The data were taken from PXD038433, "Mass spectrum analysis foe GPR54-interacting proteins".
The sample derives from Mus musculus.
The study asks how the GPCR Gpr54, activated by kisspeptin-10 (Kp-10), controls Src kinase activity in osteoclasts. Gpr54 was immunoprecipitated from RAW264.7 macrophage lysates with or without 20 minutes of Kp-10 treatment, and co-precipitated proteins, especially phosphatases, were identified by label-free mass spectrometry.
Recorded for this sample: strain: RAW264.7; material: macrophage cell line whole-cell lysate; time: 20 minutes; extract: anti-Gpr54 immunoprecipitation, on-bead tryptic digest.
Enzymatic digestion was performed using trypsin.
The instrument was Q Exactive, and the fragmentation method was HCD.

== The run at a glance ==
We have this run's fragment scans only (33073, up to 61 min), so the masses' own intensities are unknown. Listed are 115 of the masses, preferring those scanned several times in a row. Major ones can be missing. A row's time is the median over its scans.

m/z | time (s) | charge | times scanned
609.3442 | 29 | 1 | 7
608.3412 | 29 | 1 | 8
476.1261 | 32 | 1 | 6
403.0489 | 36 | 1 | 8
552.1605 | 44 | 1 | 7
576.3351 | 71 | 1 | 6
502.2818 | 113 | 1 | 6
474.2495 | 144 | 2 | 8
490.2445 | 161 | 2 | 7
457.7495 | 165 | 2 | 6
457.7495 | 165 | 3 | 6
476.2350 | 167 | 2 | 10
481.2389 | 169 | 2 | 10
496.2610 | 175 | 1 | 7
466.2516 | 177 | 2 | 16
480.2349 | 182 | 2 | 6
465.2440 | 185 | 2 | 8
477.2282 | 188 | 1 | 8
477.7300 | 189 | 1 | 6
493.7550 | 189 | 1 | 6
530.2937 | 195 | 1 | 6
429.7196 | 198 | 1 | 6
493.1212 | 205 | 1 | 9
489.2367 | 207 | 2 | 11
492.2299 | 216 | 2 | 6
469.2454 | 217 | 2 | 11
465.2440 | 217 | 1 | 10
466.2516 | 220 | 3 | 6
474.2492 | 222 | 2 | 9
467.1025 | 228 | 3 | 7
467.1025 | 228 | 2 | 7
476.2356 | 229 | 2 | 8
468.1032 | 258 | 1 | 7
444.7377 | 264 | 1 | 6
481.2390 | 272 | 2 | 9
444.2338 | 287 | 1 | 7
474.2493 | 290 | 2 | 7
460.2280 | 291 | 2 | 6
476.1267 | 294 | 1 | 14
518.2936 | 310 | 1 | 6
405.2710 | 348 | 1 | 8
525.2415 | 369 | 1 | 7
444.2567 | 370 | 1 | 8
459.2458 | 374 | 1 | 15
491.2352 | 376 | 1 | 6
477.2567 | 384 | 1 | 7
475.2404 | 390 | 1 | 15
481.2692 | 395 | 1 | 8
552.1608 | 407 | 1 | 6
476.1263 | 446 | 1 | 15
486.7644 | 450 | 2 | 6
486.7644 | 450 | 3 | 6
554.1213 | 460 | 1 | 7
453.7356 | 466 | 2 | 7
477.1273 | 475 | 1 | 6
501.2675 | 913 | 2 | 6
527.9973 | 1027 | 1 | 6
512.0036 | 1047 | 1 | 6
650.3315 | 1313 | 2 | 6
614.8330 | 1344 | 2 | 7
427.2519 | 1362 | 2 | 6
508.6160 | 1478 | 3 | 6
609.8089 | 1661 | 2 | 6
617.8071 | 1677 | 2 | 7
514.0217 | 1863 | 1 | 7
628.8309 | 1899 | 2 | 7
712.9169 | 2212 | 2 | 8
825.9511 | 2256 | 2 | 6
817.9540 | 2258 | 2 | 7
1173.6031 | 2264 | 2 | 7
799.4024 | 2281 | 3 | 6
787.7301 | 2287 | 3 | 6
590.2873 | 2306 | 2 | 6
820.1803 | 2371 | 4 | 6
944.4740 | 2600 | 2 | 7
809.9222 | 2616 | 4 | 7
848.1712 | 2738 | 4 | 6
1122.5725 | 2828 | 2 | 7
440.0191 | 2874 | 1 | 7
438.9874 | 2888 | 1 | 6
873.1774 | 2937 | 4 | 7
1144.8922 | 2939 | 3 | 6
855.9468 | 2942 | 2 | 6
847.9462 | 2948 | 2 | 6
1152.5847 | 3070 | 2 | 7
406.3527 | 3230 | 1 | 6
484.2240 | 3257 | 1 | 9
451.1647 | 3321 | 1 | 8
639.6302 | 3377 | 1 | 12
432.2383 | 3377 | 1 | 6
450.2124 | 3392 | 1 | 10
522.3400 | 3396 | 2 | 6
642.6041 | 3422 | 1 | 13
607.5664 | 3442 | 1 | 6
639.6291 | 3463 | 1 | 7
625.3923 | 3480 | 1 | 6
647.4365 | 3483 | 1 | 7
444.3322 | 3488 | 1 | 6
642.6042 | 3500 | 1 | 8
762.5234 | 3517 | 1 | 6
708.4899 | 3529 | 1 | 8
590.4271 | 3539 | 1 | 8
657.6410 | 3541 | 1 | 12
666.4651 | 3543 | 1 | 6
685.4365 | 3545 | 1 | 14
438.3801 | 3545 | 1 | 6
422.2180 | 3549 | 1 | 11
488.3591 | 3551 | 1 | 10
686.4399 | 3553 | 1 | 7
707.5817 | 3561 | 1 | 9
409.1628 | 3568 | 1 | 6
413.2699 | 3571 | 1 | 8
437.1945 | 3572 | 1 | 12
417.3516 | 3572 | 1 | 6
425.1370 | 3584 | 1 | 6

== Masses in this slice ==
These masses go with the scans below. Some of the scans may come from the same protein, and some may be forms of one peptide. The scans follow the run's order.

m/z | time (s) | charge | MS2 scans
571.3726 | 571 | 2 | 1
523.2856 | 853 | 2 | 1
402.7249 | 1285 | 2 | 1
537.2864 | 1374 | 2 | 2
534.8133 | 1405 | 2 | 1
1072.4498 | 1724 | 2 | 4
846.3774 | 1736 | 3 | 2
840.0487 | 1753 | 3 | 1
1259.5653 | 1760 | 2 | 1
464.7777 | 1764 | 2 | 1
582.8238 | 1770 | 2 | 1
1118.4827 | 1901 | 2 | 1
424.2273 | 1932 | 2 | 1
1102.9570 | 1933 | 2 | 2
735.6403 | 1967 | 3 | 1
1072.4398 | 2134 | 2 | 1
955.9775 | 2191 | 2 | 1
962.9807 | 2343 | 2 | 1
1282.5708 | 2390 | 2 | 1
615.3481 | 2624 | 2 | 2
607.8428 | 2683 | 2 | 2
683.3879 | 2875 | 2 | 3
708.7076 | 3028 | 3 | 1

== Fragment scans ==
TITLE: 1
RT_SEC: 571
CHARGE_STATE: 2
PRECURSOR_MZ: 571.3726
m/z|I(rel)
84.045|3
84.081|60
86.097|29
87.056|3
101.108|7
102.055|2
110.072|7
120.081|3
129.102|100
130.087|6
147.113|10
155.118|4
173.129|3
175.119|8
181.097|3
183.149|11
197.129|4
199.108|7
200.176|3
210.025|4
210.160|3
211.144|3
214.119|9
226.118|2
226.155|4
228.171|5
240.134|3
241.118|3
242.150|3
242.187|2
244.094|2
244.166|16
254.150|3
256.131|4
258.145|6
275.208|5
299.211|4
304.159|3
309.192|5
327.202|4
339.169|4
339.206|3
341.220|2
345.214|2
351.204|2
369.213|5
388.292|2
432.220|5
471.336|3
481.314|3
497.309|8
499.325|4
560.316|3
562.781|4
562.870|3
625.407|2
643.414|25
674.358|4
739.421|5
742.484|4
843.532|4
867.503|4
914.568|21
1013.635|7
Matched peaks:
147.113: y1 +K
275.208: y2 +K
388.292: y3 +L
643.414: y6 +PGT
742.484: y7 +V
843.532: y8 +T
914.568: y9 +A
1013.635: y10 +V
228.171: b2 +KV
299.211: b3 +A
499.325: b5 +TV
327.202: b7^2 +PG
129.102: y1-18
130.087: y1-17
625.407: y6-18
210.160: b2-18
211.144: b2-17
481.314: b5-18
369.213: b8-17^2
101.108: a1
200.176: a2
254.150: int(VPG)
256.131: int(PGT)
497.309: int(PGTLK)
84.081: imm. K-17
86.097: imm. L/I
Top candidate: KVATVPGTLKK - 99%
From: Large ribosomal subunit protein uL30 (Rpl7, P14148)

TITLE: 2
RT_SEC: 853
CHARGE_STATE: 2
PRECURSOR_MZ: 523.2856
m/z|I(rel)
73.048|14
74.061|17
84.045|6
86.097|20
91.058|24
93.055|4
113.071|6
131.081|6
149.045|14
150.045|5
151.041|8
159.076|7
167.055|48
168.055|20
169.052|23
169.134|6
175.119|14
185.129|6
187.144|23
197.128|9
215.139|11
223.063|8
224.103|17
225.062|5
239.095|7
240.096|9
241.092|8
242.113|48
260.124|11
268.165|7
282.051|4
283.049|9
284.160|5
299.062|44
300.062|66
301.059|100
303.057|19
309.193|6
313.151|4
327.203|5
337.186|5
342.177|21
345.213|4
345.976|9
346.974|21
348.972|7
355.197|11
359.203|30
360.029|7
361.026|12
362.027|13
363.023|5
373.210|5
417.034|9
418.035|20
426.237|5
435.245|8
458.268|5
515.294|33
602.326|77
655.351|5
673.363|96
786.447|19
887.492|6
Matched peaks:
175.119: y1 +R
359.203: y3 +PS
458.268: y4 +V
515.294: y5 +G
602.326: y6 +S
673.363: y7 +A
337.186: y7^2
786.447: y8 +L
887.492: y9 +T
159.076: b2 +AS
260.124: b3 +T
373.210: b4 +L
342.177: y3-17
655.351: y7-18
435.245: y9-18^2
242.113: b3-18
355.197: b4-18
426.237: b5-18
131.081: a2
345.213: a4
284.160: int(VPS)
74.061: imm. T
86.097: imm. L/I
Top candidate: ASTLASGVPSR - 99%

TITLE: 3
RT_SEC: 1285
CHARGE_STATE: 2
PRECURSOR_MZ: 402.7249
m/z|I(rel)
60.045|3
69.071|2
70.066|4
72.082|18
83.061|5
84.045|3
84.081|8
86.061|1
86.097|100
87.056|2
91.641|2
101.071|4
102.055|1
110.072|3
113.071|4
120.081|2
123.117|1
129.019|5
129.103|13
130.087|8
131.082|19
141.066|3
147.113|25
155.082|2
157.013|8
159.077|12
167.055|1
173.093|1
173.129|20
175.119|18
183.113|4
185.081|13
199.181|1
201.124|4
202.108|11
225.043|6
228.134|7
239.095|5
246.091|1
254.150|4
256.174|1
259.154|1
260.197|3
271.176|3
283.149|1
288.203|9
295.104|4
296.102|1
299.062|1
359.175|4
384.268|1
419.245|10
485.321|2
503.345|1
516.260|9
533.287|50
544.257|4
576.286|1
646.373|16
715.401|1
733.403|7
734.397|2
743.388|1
Matched peaks:
175.119: y1 +R
288.203: y2 +L
419.245: y3 +M
533.287: y4 +N
646.373: y5 +I
733.403: y6 +S
159.077: b2 +AS
271.176: y2-17
516.260: y4-17
141.066: b2-18
254.150: b3-18
131.082: a2
173.129: int(SI-28)
183.113: int(SI-18)
201.124: int(SI)
228.134: int(IN)
246.091: int(NM)
359.175: int(INM)
60.045: imm. S
86.097: imm. L/I
87.056: imm. N
Top candidate: ASINMLR - 99%
From: Large ribosomal subunit protein uL30 (Rpl7, P14148)

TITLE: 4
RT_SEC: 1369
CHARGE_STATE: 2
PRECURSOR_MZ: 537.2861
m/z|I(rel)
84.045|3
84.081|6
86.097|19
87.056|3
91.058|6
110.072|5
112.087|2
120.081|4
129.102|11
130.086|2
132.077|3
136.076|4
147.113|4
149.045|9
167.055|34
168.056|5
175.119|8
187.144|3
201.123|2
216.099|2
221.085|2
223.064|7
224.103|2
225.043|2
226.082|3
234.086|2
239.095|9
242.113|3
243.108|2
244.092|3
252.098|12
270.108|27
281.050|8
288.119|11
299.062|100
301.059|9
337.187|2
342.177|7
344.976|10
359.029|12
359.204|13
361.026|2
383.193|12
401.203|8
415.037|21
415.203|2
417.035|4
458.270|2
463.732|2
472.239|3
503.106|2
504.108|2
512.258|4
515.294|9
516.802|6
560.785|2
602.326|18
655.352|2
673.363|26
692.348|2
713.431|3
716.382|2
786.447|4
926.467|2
Relative to scan 2, this peptide measures about 28.00 Da heavier. The peaks in common include scan 2's y1, y3, y4, y5, y6, y7, y7^2 and y8. Shifted by that mass: scan 2's b3 to 288.119, b4 to 401.203.
Matched peaks:
175.119: y1 +R
359.204: y3 +PS
458.270: y4 +V
515.294: y5 +G
602.326: y6 +S
673.363: y7 +A
337.187: y7^2
786.447: y8 +L
288.119: b3 +[+27.9949]-AST
401.203: b4 +L
472.239: b5 +A
342.177: y3-17
655.352: y7-18
270.108: b3-18
383.193: b4-18
216.099: int(ASG)
86.097: imm. L/I
112.087: imm. R-17
Top candidate: [+27.9949]-ASTLASGVPSR - 80%

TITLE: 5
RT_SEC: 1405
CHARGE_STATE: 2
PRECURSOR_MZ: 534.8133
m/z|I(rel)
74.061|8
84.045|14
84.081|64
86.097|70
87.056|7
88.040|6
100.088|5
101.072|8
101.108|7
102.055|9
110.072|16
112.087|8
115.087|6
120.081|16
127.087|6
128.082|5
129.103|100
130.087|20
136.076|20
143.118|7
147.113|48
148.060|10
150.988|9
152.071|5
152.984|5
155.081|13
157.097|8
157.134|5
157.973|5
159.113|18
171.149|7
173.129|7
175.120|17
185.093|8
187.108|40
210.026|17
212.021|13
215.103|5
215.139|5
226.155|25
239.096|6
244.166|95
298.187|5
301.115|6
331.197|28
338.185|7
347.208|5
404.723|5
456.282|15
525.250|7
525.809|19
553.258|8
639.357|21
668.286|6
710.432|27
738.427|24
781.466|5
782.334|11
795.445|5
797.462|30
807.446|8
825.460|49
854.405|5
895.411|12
Matched peaks:
147.113: y1 +K
244.166: y2 +P
331.197: y3 +S
298.187: b2 +[+27.9949]-IR
639.357: b6
738.427: b7 +V
825.460: b8 +S
129.103: y1-18
130.087: y1-17
226.155: y2-18
338.185: b3-17
807.446: b8-18
404.723: b8-17^2
710.432: a7
797.462: a8
525.809: precursor-18^2
84.081: imm. K-17
86.097: imm. L/I
87.056: imm. N
101.108: imm. K
112.087: imm. R-17
Top candidate: [+27.9949]-IRGINGVSPK - 80%
From: Large ribosomal subunit protein uL30 (Rpl7, P14148), if the peptide is right

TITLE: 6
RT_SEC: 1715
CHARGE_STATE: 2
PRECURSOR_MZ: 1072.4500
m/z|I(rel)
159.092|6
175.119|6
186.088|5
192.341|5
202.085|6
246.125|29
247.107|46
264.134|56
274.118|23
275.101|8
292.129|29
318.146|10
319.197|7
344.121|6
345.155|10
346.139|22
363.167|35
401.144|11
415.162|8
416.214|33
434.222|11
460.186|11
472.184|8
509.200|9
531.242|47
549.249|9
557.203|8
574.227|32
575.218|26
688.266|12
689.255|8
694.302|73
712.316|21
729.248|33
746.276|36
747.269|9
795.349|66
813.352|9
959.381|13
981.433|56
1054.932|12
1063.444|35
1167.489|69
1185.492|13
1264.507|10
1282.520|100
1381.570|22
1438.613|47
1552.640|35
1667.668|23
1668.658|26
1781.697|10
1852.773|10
Matched peaks: nothing assigned
Top candidate: not identified

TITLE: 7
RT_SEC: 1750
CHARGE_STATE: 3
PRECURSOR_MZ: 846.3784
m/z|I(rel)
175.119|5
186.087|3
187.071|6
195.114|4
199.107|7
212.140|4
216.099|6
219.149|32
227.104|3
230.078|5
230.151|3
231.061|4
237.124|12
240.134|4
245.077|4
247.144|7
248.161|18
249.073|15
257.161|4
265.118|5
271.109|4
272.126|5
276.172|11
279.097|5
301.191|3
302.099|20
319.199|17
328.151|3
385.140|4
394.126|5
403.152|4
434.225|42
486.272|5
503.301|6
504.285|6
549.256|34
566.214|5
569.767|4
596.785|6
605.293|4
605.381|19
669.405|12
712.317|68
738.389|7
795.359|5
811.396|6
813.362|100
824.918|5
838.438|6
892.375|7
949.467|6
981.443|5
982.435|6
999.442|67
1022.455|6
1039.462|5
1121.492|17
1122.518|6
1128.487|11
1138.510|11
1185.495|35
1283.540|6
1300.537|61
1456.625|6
Matched peaks:
248.161: y2 +TK
319.199: y3 +A
434.225: y4 +D
549.256: y5 +D
712.317: y6 +Y
813.362: y7 +T
999.442: y8 +W
1128.487: y9 +E
1185.495: y10 +G
1300.537: y11 +D
1456.625: y13 +GV
247.144: b2 +VF
504.285: b4 +KQ[+0.9840]
738.389: b6 +YA
1138.510: b10
569.767: b10^2
230.151: y2-18
301.191: y3-18
795.359: y7-18
981.443: y8-18
486.272: b4-18
1121.492: b10-17
219.149: a2
186.087: int(AN)
187.071: int(GE)
230.078: int(ND)
231.061: int(DD)
237.124: int(TY-28)
265.118: int(TY)
272.126: int(GVD)
276.172: int(FK)
279.097: int(YD)
302.099: int(DGE)
394.126: int(YDD)
Top candidate: VFKQ[+0.9840]YANDNGVDGEWTYDDATK - 70% / VFKQYAN[+0.9840]DNGVDGEWTYDDATK - 5% / VFKQYANDN[+0.9840]GVDGEWTYDDATK - 5%
From: Immunoglobulin G-binding protein G (spg, P06654, Streptococcus sp.), a common contaminant

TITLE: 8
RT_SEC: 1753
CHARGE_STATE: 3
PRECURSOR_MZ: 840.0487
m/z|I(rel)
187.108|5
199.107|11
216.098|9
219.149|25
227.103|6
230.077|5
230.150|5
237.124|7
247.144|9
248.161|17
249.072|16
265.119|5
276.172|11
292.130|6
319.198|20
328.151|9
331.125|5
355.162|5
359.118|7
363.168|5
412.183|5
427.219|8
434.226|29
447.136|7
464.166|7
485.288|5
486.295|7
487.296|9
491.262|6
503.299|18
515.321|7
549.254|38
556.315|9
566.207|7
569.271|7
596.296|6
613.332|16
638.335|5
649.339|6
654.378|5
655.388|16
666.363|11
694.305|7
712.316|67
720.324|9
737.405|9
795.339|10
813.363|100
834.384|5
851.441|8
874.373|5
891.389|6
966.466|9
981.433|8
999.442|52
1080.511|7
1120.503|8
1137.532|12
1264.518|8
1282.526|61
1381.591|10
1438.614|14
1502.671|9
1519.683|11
Matched peaks:
248.161: y2 +TK
319.198: y3 +A
434.226: y4 +D
549.254: y5 +D
712.316: y6 +Y
813.363: y7 +T
999.442: y8 +W
1282.526: y11 +D[-18.0106]GE
1381.591: y12 +V
1438.614: y13 +G
247.144: b2 +VF
503.299: b4 +KQ
666.363: b5 +Y
737.405: b6 +A
851.441: b7 +N
966.466: b8 +D
1080.511: b9 +N
1137.532: b10 +G
569.271: b10^2
1519.683: b14
230.150: y2-18
694.305: y6-18
981.433: y8-18
1264.518: y11-18
485.288: b4-18
649.339: b5-17
1120.503: b10-17
219.149: a2
230.077: int(ND)
237.124: int(TY-28)
265.119: int(TY)
276.172: int(FK)
292.130: int(QY)
363.168: int(QYA)
491.262: int(KQYA)
Top candidate: VFKQYANDNGVD[-18.0106]GEWTYDDATK - 80% / VFKQYANDNGVDGE[-18.0106]WTYDDATK - 10%
From: Immunoglobulin G-binding protein G (spg, P06654, Streptococcus sp.), a common contaminant

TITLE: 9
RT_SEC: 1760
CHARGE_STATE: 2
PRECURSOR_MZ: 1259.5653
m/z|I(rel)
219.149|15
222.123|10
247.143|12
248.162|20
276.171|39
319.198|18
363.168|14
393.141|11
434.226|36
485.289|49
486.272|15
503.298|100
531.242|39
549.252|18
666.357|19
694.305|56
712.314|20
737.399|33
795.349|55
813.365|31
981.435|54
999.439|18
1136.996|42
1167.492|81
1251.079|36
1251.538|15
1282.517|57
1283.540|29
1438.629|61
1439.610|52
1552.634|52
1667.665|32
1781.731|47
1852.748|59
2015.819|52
Matched peaks: nothing assigned
Top candidate: none found

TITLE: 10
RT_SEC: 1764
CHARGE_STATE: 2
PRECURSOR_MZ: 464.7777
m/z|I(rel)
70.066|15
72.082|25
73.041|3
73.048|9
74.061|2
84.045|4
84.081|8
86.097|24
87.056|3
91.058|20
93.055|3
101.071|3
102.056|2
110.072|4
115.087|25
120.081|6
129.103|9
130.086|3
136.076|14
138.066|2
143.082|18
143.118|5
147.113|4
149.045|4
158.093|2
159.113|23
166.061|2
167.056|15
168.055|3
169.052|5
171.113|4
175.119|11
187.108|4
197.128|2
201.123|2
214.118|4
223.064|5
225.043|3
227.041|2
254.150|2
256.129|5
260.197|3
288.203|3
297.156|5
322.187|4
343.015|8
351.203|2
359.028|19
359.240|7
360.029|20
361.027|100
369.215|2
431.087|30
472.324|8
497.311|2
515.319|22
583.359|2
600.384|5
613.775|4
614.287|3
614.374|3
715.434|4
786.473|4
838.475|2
Matched peaks:
147.113: y1 +K
260.197: y2 +L
515.319: y5 +PGT
715.434: y7 +TV
786.473: y8 +A
143.082: b1 +[+43.0058]-V
214.118: b2 +A
129.103: y1-18
130.086: y1-17
201.123: y4-17^2
497.311: y5-18
297.156: b3-18
115.087: a1
254.150: int(VPG)
256.129: int(PGT)
369.215: int(ATVP)
70.066: imm. P
72.082: imm. V
74.061: imm. T
84.081: imm. K-17
86.097: imm. L/I
Top candidate: [+43.0058]-VATVPGTLK - 90%
From: Large ribosomal subunit protein uL30 (Rpl7, P14148)

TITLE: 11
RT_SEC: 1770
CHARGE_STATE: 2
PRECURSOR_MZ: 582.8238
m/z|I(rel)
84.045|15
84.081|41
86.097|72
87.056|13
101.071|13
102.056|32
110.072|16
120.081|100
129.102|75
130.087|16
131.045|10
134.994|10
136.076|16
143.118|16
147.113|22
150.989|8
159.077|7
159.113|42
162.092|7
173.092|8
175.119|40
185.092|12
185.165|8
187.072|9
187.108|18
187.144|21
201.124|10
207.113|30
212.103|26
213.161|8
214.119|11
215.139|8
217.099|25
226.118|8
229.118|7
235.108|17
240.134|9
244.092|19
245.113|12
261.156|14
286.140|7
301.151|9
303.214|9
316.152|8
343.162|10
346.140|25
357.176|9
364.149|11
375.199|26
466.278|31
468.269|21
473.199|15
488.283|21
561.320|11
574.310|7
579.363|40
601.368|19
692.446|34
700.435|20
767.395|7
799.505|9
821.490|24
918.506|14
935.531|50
Matched peaks:
175.119: y1 +R
303.214: y2 +K
466.278: y3 +Y
579.363: y4 +I
692.446: y5 +L
821.490: y6 +E
935.531: y7 +N
468.269: y7^2
131.045: b1 +[+43.0058]-S
473.199: b4 +VNE
918.506: y7-17
212.103: b2-18
574.310: precursor-17^2
343.162: int(VNE)
357.176: int(NEL)
84.045: imm. E-18
84.081: imm. K-17
86.097: imm. L/I
87.056: imm. N
102.056: imm. E
136.076: imm. Y
Top candidate: [+43.0058]-SVNELIYKR - 90%
From: Large ribosomal subunit protein uL30 (Rpl7, P14148)

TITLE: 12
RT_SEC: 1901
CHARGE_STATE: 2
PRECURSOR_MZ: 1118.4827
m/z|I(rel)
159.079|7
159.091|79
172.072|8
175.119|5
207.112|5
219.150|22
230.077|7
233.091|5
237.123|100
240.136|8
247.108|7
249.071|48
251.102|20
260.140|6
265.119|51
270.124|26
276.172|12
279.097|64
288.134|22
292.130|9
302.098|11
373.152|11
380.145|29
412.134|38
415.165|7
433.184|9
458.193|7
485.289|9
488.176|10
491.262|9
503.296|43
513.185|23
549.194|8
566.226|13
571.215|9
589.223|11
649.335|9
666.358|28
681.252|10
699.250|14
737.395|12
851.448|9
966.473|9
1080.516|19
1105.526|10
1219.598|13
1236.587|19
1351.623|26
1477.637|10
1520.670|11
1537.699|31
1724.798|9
Matched peaks:
249.071: y2 +DD
412.134: y3 +Y
513.185: y4 +T
699.250: y5 +W
503.296: b4
666.358: b5 +Y
737.395: b6 +A
851.448: b7 +N
966.473: b8 +D
1080.516: b9 +N
1236.587: b11 +GV
1351.623: b12 +D
1537.699: b14 +GE
681.252: y5-18
485.289: b4-18
649.335: b5-17
1219.598: b11-17
1520.670: b14-17
219.150: a2
172.072: int(NG)
230.077: int(ND)
237.123: int(TY-28)
247.108: int(TY-18)
251.102: int(YD-28)
260.140: int(WT-28)
265.119: int(TY)
270.124: int(WT-18)
276.172: int(FK)
279.097: int(YD)
288.134: int(WT)
292.130: int(QY)
302.098: int(DGE)
373.152: int(GEW)
380.145: int(TYD)
488.176: int(DGEW)
491.262: int(KQYA)
566.226: int(WTYD)
159.091: imm. W
Top candidate: VFKQYANDNGVDGEWTYDD - 99%
From: Immunoglobulin G-binding protein G (spg, P06654, Streptococcus sp.), a common contaminant

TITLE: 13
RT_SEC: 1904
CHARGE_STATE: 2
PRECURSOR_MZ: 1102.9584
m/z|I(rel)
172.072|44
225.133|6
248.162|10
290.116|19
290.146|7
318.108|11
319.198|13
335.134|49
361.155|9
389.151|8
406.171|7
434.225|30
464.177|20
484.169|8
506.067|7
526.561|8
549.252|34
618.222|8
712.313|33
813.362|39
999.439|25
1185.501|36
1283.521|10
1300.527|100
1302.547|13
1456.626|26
Matched peaks:
248.162: y2 +TK
319.198: y3 +A
434.225: y4 +D
549.252: y5 +D
712.313: y6 +Y
813.362: y7 +T
999.439: y8 +W
1185.501: y10 +GE
1300.527: y11 +D
1456.626: y13 +GV
172.072: b1 +[+43.0058]-Q
335.134: b2 +Y
406.171: b3 +A
318.108: b2-17
389.151: b3-17
618.222: b5-17
464.177: int(YAND)
Top candidate: [+43.0058]-QYANDNGVDGEWTYDDATK - 85%
From: Immunoglobulin G-binding protein G (spg, P06654, Streptococcus sp.), a common contaminant

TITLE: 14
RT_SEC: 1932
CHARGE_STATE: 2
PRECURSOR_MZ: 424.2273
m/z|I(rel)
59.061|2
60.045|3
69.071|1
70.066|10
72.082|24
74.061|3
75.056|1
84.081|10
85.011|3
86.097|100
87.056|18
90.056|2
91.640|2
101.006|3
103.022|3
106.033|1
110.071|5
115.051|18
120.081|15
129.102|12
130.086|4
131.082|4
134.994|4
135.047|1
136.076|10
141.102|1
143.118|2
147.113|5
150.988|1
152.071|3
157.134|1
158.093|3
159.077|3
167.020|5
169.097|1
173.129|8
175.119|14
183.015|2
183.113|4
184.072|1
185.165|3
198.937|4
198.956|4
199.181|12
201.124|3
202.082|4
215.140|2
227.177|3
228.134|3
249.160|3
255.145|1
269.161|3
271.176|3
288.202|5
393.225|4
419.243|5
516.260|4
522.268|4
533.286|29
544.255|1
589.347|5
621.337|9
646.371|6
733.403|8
Compared with scan 3, this peptide measures about 43.00 Da heavier. Shared peaks include that scan's y1, y2, y3, y4, y5 and y6. Shifted by that mass: scan 3's b2 to 202.082.
Matched peaks:
175.119: y1 +R
288.202: y2 +L
419.243: y3 +M
533.286: y4 +N
646.371: y5 +I
733.403: y6 +S
115.051: b1 +[+43.0058]-A
202.082: b2 +S
158.093: y1-17
271.176: y2-17
516.260: y4-17
184.072: b2-18
87.056: a1
173.129: int(SI-28)
183.113: int(SI-18)
201.124: int(SI)
228.134: int(IN)
60.045: imm. S
86.097: imm. L/I
Top candidate: [+43.0058]-ASINMLR - 90%
From: Large ribosomal subunit protein uL30 (Rpl7, P14148)

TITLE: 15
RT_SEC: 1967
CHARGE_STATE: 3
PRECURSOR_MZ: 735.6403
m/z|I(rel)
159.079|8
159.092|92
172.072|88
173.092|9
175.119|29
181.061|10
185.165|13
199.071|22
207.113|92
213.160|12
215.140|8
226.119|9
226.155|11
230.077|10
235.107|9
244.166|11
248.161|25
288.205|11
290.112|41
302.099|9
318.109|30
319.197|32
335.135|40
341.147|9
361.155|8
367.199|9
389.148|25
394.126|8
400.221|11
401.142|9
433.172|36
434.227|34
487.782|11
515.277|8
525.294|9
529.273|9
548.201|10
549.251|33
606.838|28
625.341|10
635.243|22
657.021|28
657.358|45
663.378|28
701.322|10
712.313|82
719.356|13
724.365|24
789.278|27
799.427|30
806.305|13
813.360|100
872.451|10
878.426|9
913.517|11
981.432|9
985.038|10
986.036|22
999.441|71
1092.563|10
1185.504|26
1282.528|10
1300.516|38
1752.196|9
The same neutral mass as scan 13, in a different charge state. Recurring here: that scan's y2, y3, y4, y5, y6, y7, y8 and y10.
Matched peaks:
248.161: y2 +TK
319.197: y3 +A
434.227: y4 +D
549.251: y5 +D
712.313: y6 +Y
813.360: y7 +T
999.441: y8 +W
1185.504: y10 +GE
172.072: b1 +[+43.0058]-Q
335.135: b2 +Y
635.243: b5 +AND
806.305: b7 +NG
981.432: y8-18
1282.528: y11-18
318.109: b2-17
389.148: b3-17
789.278: b7-17
173.092: int(AT)
207.113: int(YA-28)
230.077: int(ND)
235.107: int(YA)
302.099: int(DGE)
394.126: int(YDD)
401.142: int(NDNG)
159.092: imm. W
Top candidate: [+43.0058]-QYANDNGVDGEWTYDDATK - 90%
From: Immunoglobulin G-binding protein G (spg, P06654, Streptococcus sp.), a common contaminant

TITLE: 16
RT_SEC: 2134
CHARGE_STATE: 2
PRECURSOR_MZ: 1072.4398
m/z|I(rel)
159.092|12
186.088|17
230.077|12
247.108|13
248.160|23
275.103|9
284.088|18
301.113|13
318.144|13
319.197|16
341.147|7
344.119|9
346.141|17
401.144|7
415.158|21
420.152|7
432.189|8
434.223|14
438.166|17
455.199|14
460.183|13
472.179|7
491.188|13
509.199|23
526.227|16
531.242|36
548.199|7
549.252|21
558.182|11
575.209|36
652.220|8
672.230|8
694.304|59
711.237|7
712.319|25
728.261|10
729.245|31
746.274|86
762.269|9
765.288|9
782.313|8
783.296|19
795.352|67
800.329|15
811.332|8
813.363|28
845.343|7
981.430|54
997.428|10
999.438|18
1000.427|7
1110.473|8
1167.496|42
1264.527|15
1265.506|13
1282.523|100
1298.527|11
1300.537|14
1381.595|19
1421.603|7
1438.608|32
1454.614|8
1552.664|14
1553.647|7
Matched peaks: nothing assigned
Top candidate: no peptide assigned

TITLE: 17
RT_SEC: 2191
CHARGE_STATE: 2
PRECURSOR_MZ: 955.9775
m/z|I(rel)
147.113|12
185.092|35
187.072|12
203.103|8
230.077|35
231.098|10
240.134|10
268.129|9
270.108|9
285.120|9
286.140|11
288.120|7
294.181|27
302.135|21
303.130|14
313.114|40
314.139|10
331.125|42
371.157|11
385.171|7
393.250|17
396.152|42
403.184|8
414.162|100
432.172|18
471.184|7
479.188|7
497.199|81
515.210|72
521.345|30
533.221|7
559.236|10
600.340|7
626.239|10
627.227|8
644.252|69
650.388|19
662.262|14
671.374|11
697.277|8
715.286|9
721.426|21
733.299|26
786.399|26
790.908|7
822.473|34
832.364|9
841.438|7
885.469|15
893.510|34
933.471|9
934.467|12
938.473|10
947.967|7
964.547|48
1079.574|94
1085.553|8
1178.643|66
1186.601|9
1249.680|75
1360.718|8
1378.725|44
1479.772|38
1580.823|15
Matched peaks:
147.113: y1 +K
294.181: y2 +F
393.250: y3 +V
521.345: y4 +K
650.388: y5 +E
721.426: y6 +A
822.473: y7 +T
893.510: y8 +A
964.547: y9 +A
1079.574: y10 +D
1178.643: y11 +V
1249.680: y12 +A
1378.725: y13 +E
1479.772: y14 +T
1580.823: y15 +T
790.908: y15^2
841.438: y16^2 +T
230.077: b2 +[+43.0058]-GE
331.125: b3 +T
432.172: b4 +T
533.221: b5 +T
662.262: b6 +E
733.299: b7 +A
832.364: b8 +V
1360.718: y13-18
313.114: b3-18
414.162: b4-18
515.210: b5-18
644.252: b6-18
715.286: b7-18
303.130: a3
185.092: int(TT-18)
187.072: int(DA)
203.103: int(TT)
231.098: int(ET)
286.140: int(AVD)
302.135: int(TEA)
403.184: int(TTEA)
Top candidate: [+43.0058]-GETTTEAVDAATAEKVFK - 90%
From: Immunoglobulin G-binding protein G (spg, P06654, Streptococcus sp.), a common contaminant

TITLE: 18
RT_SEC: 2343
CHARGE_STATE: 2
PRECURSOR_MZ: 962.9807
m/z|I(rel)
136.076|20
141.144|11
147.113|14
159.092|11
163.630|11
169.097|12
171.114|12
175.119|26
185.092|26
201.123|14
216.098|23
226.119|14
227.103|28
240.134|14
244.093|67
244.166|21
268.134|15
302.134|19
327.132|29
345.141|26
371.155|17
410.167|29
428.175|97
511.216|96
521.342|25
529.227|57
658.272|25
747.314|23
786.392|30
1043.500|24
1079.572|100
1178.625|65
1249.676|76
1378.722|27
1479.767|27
Compared with scan 17, this peptide measures about 14.01 Da heavier. The peaks in common include that scan's y1, y4, y10, y12, y13 and y14. Shifted by that mass: scan 17's b7 to 747.314.
Matched peaks:
147.113: y1 +K
521.342: y4 +KVF
1079.572: y10
1249.676: y12 +AV
1378.722: y13 +E
1479.767: y14 +T
244.093: b2 +[+57.0215]-GE
345.141: b3 +T
747.314: b7
327.132: b3-18
428.175: b4-18
529.227: b5-18
658.272: b6-18
216.098: a2
171.114: int(AV)
302.134: int(TEA)
Top candidate: [+57.0215]-GETTTEAVDAATAEKVFK - 60% / GE[+57.0215]TTTEAVDAATAEKVFK - 10%
From: Immunoglobulin G-binding protein G (spg, P06654, Streptococcus sp.), a common contaminant, if the peptide is right

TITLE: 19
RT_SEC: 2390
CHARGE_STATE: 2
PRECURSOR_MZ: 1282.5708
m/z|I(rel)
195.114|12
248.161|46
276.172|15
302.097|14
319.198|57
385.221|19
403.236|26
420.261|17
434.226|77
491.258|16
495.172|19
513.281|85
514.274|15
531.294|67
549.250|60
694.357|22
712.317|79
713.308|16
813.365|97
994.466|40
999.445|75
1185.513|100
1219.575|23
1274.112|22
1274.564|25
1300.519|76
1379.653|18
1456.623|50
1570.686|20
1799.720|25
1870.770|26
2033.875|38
Compared with scan 13, the neutral mass is about 359.22 Da heavier. Shared peaks include scan 13's y4, y5, y6, y7, y8, y10, y11 and y13. Shifted by that mass: that scan's b1 to 531.294 (b4 here), b2 to 694.357 (b5 here).
Matched peaks:
248.161: y2 +TK
319.198: y3 +A
434.226: y4 +D
549.250: y5 +D
712.317: y6 +Y
813.365: y7 +T
999.445: y8 +W
1185.513: y10 +GE
1300.519: y11 +D
1456.623: y13 +GV
1570.686: y14 +N
1799.720: y16 +ND
1870.770: y17 +A
403.236: b3 +[+27.9949]-VFK
531.294: b4 +Q
694.357: b5 +Y
994.466: b8 +AND
385.221: b3-18
513.281: b4-18
514.274: b4-17
276.172: int(FK)
302.097: int(DGE)
495.172: int(TYDD)
Top candidate: [+27.9949]-VFKQYANDNGVDGEWTYDDATK - 90%
From: Immunoglobulin G-binding protein G (spg, P06654, Streptococcus sp.), a common contaminant

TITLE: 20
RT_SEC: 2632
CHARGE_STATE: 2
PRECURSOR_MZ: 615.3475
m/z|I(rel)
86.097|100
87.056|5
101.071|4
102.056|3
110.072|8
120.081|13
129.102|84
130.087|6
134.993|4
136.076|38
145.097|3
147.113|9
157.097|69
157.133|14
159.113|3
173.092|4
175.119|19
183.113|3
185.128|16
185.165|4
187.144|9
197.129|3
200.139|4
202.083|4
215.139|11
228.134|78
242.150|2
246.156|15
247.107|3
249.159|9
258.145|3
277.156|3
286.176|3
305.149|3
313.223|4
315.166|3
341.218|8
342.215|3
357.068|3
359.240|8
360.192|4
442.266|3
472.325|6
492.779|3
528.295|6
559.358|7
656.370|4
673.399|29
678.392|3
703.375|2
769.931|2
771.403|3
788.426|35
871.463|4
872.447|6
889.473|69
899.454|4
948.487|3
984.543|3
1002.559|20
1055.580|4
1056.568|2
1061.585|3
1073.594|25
Matched peaks:
175.119: y1 +R
246.156: y2 +A
359.240: y3 +I
472.325: y4 +L
559.358: y5 +S
673.399: y6 +N
788.426: y7 +D
889.473: y8 +T
1002.559: y9 +L
1073.594: y10 +A
157.097: b1 +[+43.0058]-I
228.134: b2 +A
341.218: b3 +L
442.266: b4 +T
984.543: b9
1055.580: b10 +A
342.215: y3-17
656.370: y6-17
771.403: y7-17
872.447: y8-17
492.779: y9-18^2
1056.568: y10-17
528.295: y10-18^2
129.102: a1
200.139: a2
313.223: a3
157.133: int(AL-28)
185.128: int(AL)
187.144: int(LT-28)
197.129: int(LT-18)
202.083: int(NS)
215.139: int(LT)
286.176: int(ALT)
315.166: int(NSL)
86.097: imm. L/I
87.056: imm. N
Top candidate: [+43.0058]-IALTDNSLIAR - 90%
From: Large ribosomal subunit protein uL30 (Rpl7, P14148)

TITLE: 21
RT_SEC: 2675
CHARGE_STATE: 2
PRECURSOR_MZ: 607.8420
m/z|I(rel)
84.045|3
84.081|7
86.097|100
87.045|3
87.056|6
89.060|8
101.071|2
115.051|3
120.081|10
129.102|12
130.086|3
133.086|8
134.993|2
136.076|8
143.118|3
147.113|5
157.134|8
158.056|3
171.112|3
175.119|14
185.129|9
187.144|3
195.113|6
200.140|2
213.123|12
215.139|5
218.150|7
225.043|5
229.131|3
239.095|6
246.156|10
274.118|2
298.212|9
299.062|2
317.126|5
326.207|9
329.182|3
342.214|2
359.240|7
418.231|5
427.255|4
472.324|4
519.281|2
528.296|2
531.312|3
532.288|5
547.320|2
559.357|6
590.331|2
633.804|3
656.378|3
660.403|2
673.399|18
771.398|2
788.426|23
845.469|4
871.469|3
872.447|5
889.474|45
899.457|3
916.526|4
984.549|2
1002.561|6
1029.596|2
Compared with scan 20, the neutral mass is about 15.01 Da lighter. The peaks in common include that scan's y2, y3, y4, y5, y6, y7, y8 and y9. Moved by the same mass: scan 20's b2 to 213.123, b3 to 326.207, b4 to 427.255.
Matched peaks:
175.119: y1 +R
246.156: y2 +A
359.240: y3 +I
472.324: y4 +L
559.357: y5 +S
673.399: y6 +N
788.426: y7 +D
889.474: y8 +T
1002.561: y9 +L
213.123: b2 +[+27.9949]-IA
326.207: b3 +L
427.255: b4 +T
229.131: y2-17
342.214: y3-17
656.378: y6-17
771.398: y7-17
871.469: y8-18
872.447: y8-17
984.549: y9-18
528.296: y10-18^2
195.113: b2-18
185.129: a2
298.212: a3
187.144: int(LT-28)
215.139: int(LT)
86.097: imm. L/I
87.056: imm. N
Top candidate: [+27.9949]-IALTDNSLIAR - 85%
From: Large ribosomal subunit protein uL30 (Rpl7, P14148)

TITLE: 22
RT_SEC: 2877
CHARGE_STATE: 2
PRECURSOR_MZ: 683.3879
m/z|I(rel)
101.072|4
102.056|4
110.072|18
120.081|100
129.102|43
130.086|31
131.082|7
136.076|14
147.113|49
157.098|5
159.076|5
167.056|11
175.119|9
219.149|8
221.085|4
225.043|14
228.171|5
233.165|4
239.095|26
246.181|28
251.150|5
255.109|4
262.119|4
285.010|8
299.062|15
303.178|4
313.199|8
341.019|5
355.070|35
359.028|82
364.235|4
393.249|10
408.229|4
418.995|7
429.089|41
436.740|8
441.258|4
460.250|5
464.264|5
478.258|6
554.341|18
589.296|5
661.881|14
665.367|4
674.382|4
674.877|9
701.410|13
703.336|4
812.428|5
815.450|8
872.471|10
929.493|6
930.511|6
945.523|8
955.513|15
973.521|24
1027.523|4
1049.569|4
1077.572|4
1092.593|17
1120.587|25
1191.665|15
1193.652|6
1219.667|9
Matched peaks:
147.113: y1 +K
246.181: y2 +V
393.249: y3 +F
665.367: y6 +NGT
812.428: y7 +F
157.098: b1 +[+43.0058]-L
313.199: b2 +R
441.258: b3 +Q
554.341: b4 +I
701.410: b5 +F
815.450: b6 +N
408.229: b6^2
872.471: b7 +G
436.740: b7^2
973.521: b8 +T
1120.587: b9 +F
1219.667: b10 +V
130.086: y1-17
228.171: y2-18
1191.665: y10-18
955.513: b8-18
478.258: b8-18^2
129.102: a1
945.523: a8
1092.593: a9
674.382: precursor-18^2
674.877: precursor-17^2
131.082: int(GT-28)
159.076: int(GT)
262.119: int(FN)
101.072: imm. Q
120.081: imm. F
Top candidate: [+43.0058]-LRQIFNGTFVK - 70%
From: Large ribosomal subunit protein uL30 (Rpl7, P14148), if the peptide is right

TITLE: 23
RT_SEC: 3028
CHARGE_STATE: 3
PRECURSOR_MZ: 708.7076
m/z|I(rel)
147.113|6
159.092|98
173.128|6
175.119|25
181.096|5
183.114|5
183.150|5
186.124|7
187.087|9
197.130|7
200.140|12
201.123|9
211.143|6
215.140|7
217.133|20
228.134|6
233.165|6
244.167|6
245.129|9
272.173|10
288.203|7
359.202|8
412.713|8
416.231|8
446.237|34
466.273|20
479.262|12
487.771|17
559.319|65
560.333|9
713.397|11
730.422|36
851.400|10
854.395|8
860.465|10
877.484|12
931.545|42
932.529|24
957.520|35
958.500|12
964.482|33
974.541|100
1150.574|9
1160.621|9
Matched peaks:
175.119: y1 +R
272.173: y2 +P
359.202: y3 +S
446.237: y4 +S
559.319: y5 +L
730.422: y6 +K[+43.0058]
877.484: y7 +F
974.541: y8 +P
487.771: y8^2
1160.621: y9 +W
860.465: y14^2
851.400: b7
964.482: b8 +L
1150.574: b9 +W
713.397: y6-17
957.520: y8-17
479.262: y8-17^2
173.128: int(LS-28)
183.114: int(LS-18)
201.123: int(LS)
217.133: int(PF-28)
245.129: int(PF)
416.231: int(PFK[+43.0058])
159.092: imm. W
Top candidate: FKEANNFLWPFK[+43.0058]LSSPR - 90%
From: Large ribosomal subunit protein uL30 (Rpl7, P14148)

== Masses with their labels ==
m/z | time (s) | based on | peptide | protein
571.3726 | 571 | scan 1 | KVATVPGTLKK | Rpl7
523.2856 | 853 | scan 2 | ASTLASGVPSR | -
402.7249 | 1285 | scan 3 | ASINMLR | Rpl7
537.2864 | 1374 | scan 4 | [+27.9949]-ASTLASGVPSR (uncertain) | -
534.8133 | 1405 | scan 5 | [+27.9949]-IRGINGVSPK (uncertain) | Rpl7, if the peptide is right
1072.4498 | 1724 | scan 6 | unknown | -
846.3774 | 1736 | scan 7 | VFKQ[+0.9840]YANDNGVDGEWTYDDATK (site uncertain) | spg of Streptococcus sp., a contaminant
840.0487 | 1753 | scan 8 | VFKQYANDNGVD[-18.0106]GEWTYDDATK (site uncertain) | spg of Streptococcus sp., a contaminant
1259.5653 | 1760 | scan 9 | unknown | -
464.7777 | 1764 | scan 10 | [+43.0058]-VATVPGTLK | Rpl7
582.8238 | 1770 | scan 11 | [+43.0058]-SVNELIYKR | Rpl7
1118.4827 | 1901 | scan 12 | VFKQYANDNGVDGEWTYDD | spg of Streptococcus sp., a contaminant
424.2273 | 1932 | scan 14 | [+43.0058]-ASINMLR | Rpl7
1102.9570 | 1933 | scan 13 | [+43.0058]-QYANDNGVDGEWTYDDATK | spg of Streptococcus sp., a contaminant
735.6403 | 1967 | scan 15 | [+43.0058]-QYANDNGVDGEWTYDDATK | spg of Streptococcus sp., a contaminant
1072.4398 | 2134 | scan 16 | unknown | -
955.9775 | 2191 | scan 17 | [+43.0058]-GETTTEAVDAATAEKVFK | spg of Streptococcus sp., a contaminant
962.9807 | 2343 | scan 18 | [+57.0215]-GETTTEAVDAATAEKVFK (uncertain) | spg of Streptococcus sp., a contaminant, if the peptide is right
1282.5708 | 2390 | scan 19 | [+27.9949]-VFKQYANDNGVDGEWTYDDATK | spg of Streptococcus sp., a contaminant
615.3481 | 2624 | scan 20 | [+43.0058]-IALTDNSLIAR | Rpl7
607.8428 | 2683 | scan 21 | [+27.9949]-IALTDNSLIAR | Rpl7
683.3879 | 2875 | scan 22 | [+43.0058]-LRQIFNGTFVK (uncertain) | Rpl7, if the peptide is right
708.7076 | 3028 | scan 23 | FKEANNFLWPFK[+43.0058]LSSPR | Rpl7

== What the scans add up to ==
- Scans 1, 3, 10, 11, 14, 20, 21 and 23: 6 peptides of Large ribosomal subunit protein uL30 (Rpl7, P14148). These scans cover residues 10-20, 150-156, 171-179, 189-199 and 223-239 of its 270 residues. Scans 5 and 22 may belong here too.
- Scans 7, 8, 12, 13, 15, 17 and 19: 4 peptides of Immunoglobulin G-binding protein G (spg, P06654, Streptococcus sp.), a common contaminant. These scans cover residues 240-276 of its 448 residues. Scan 18 may belong here too.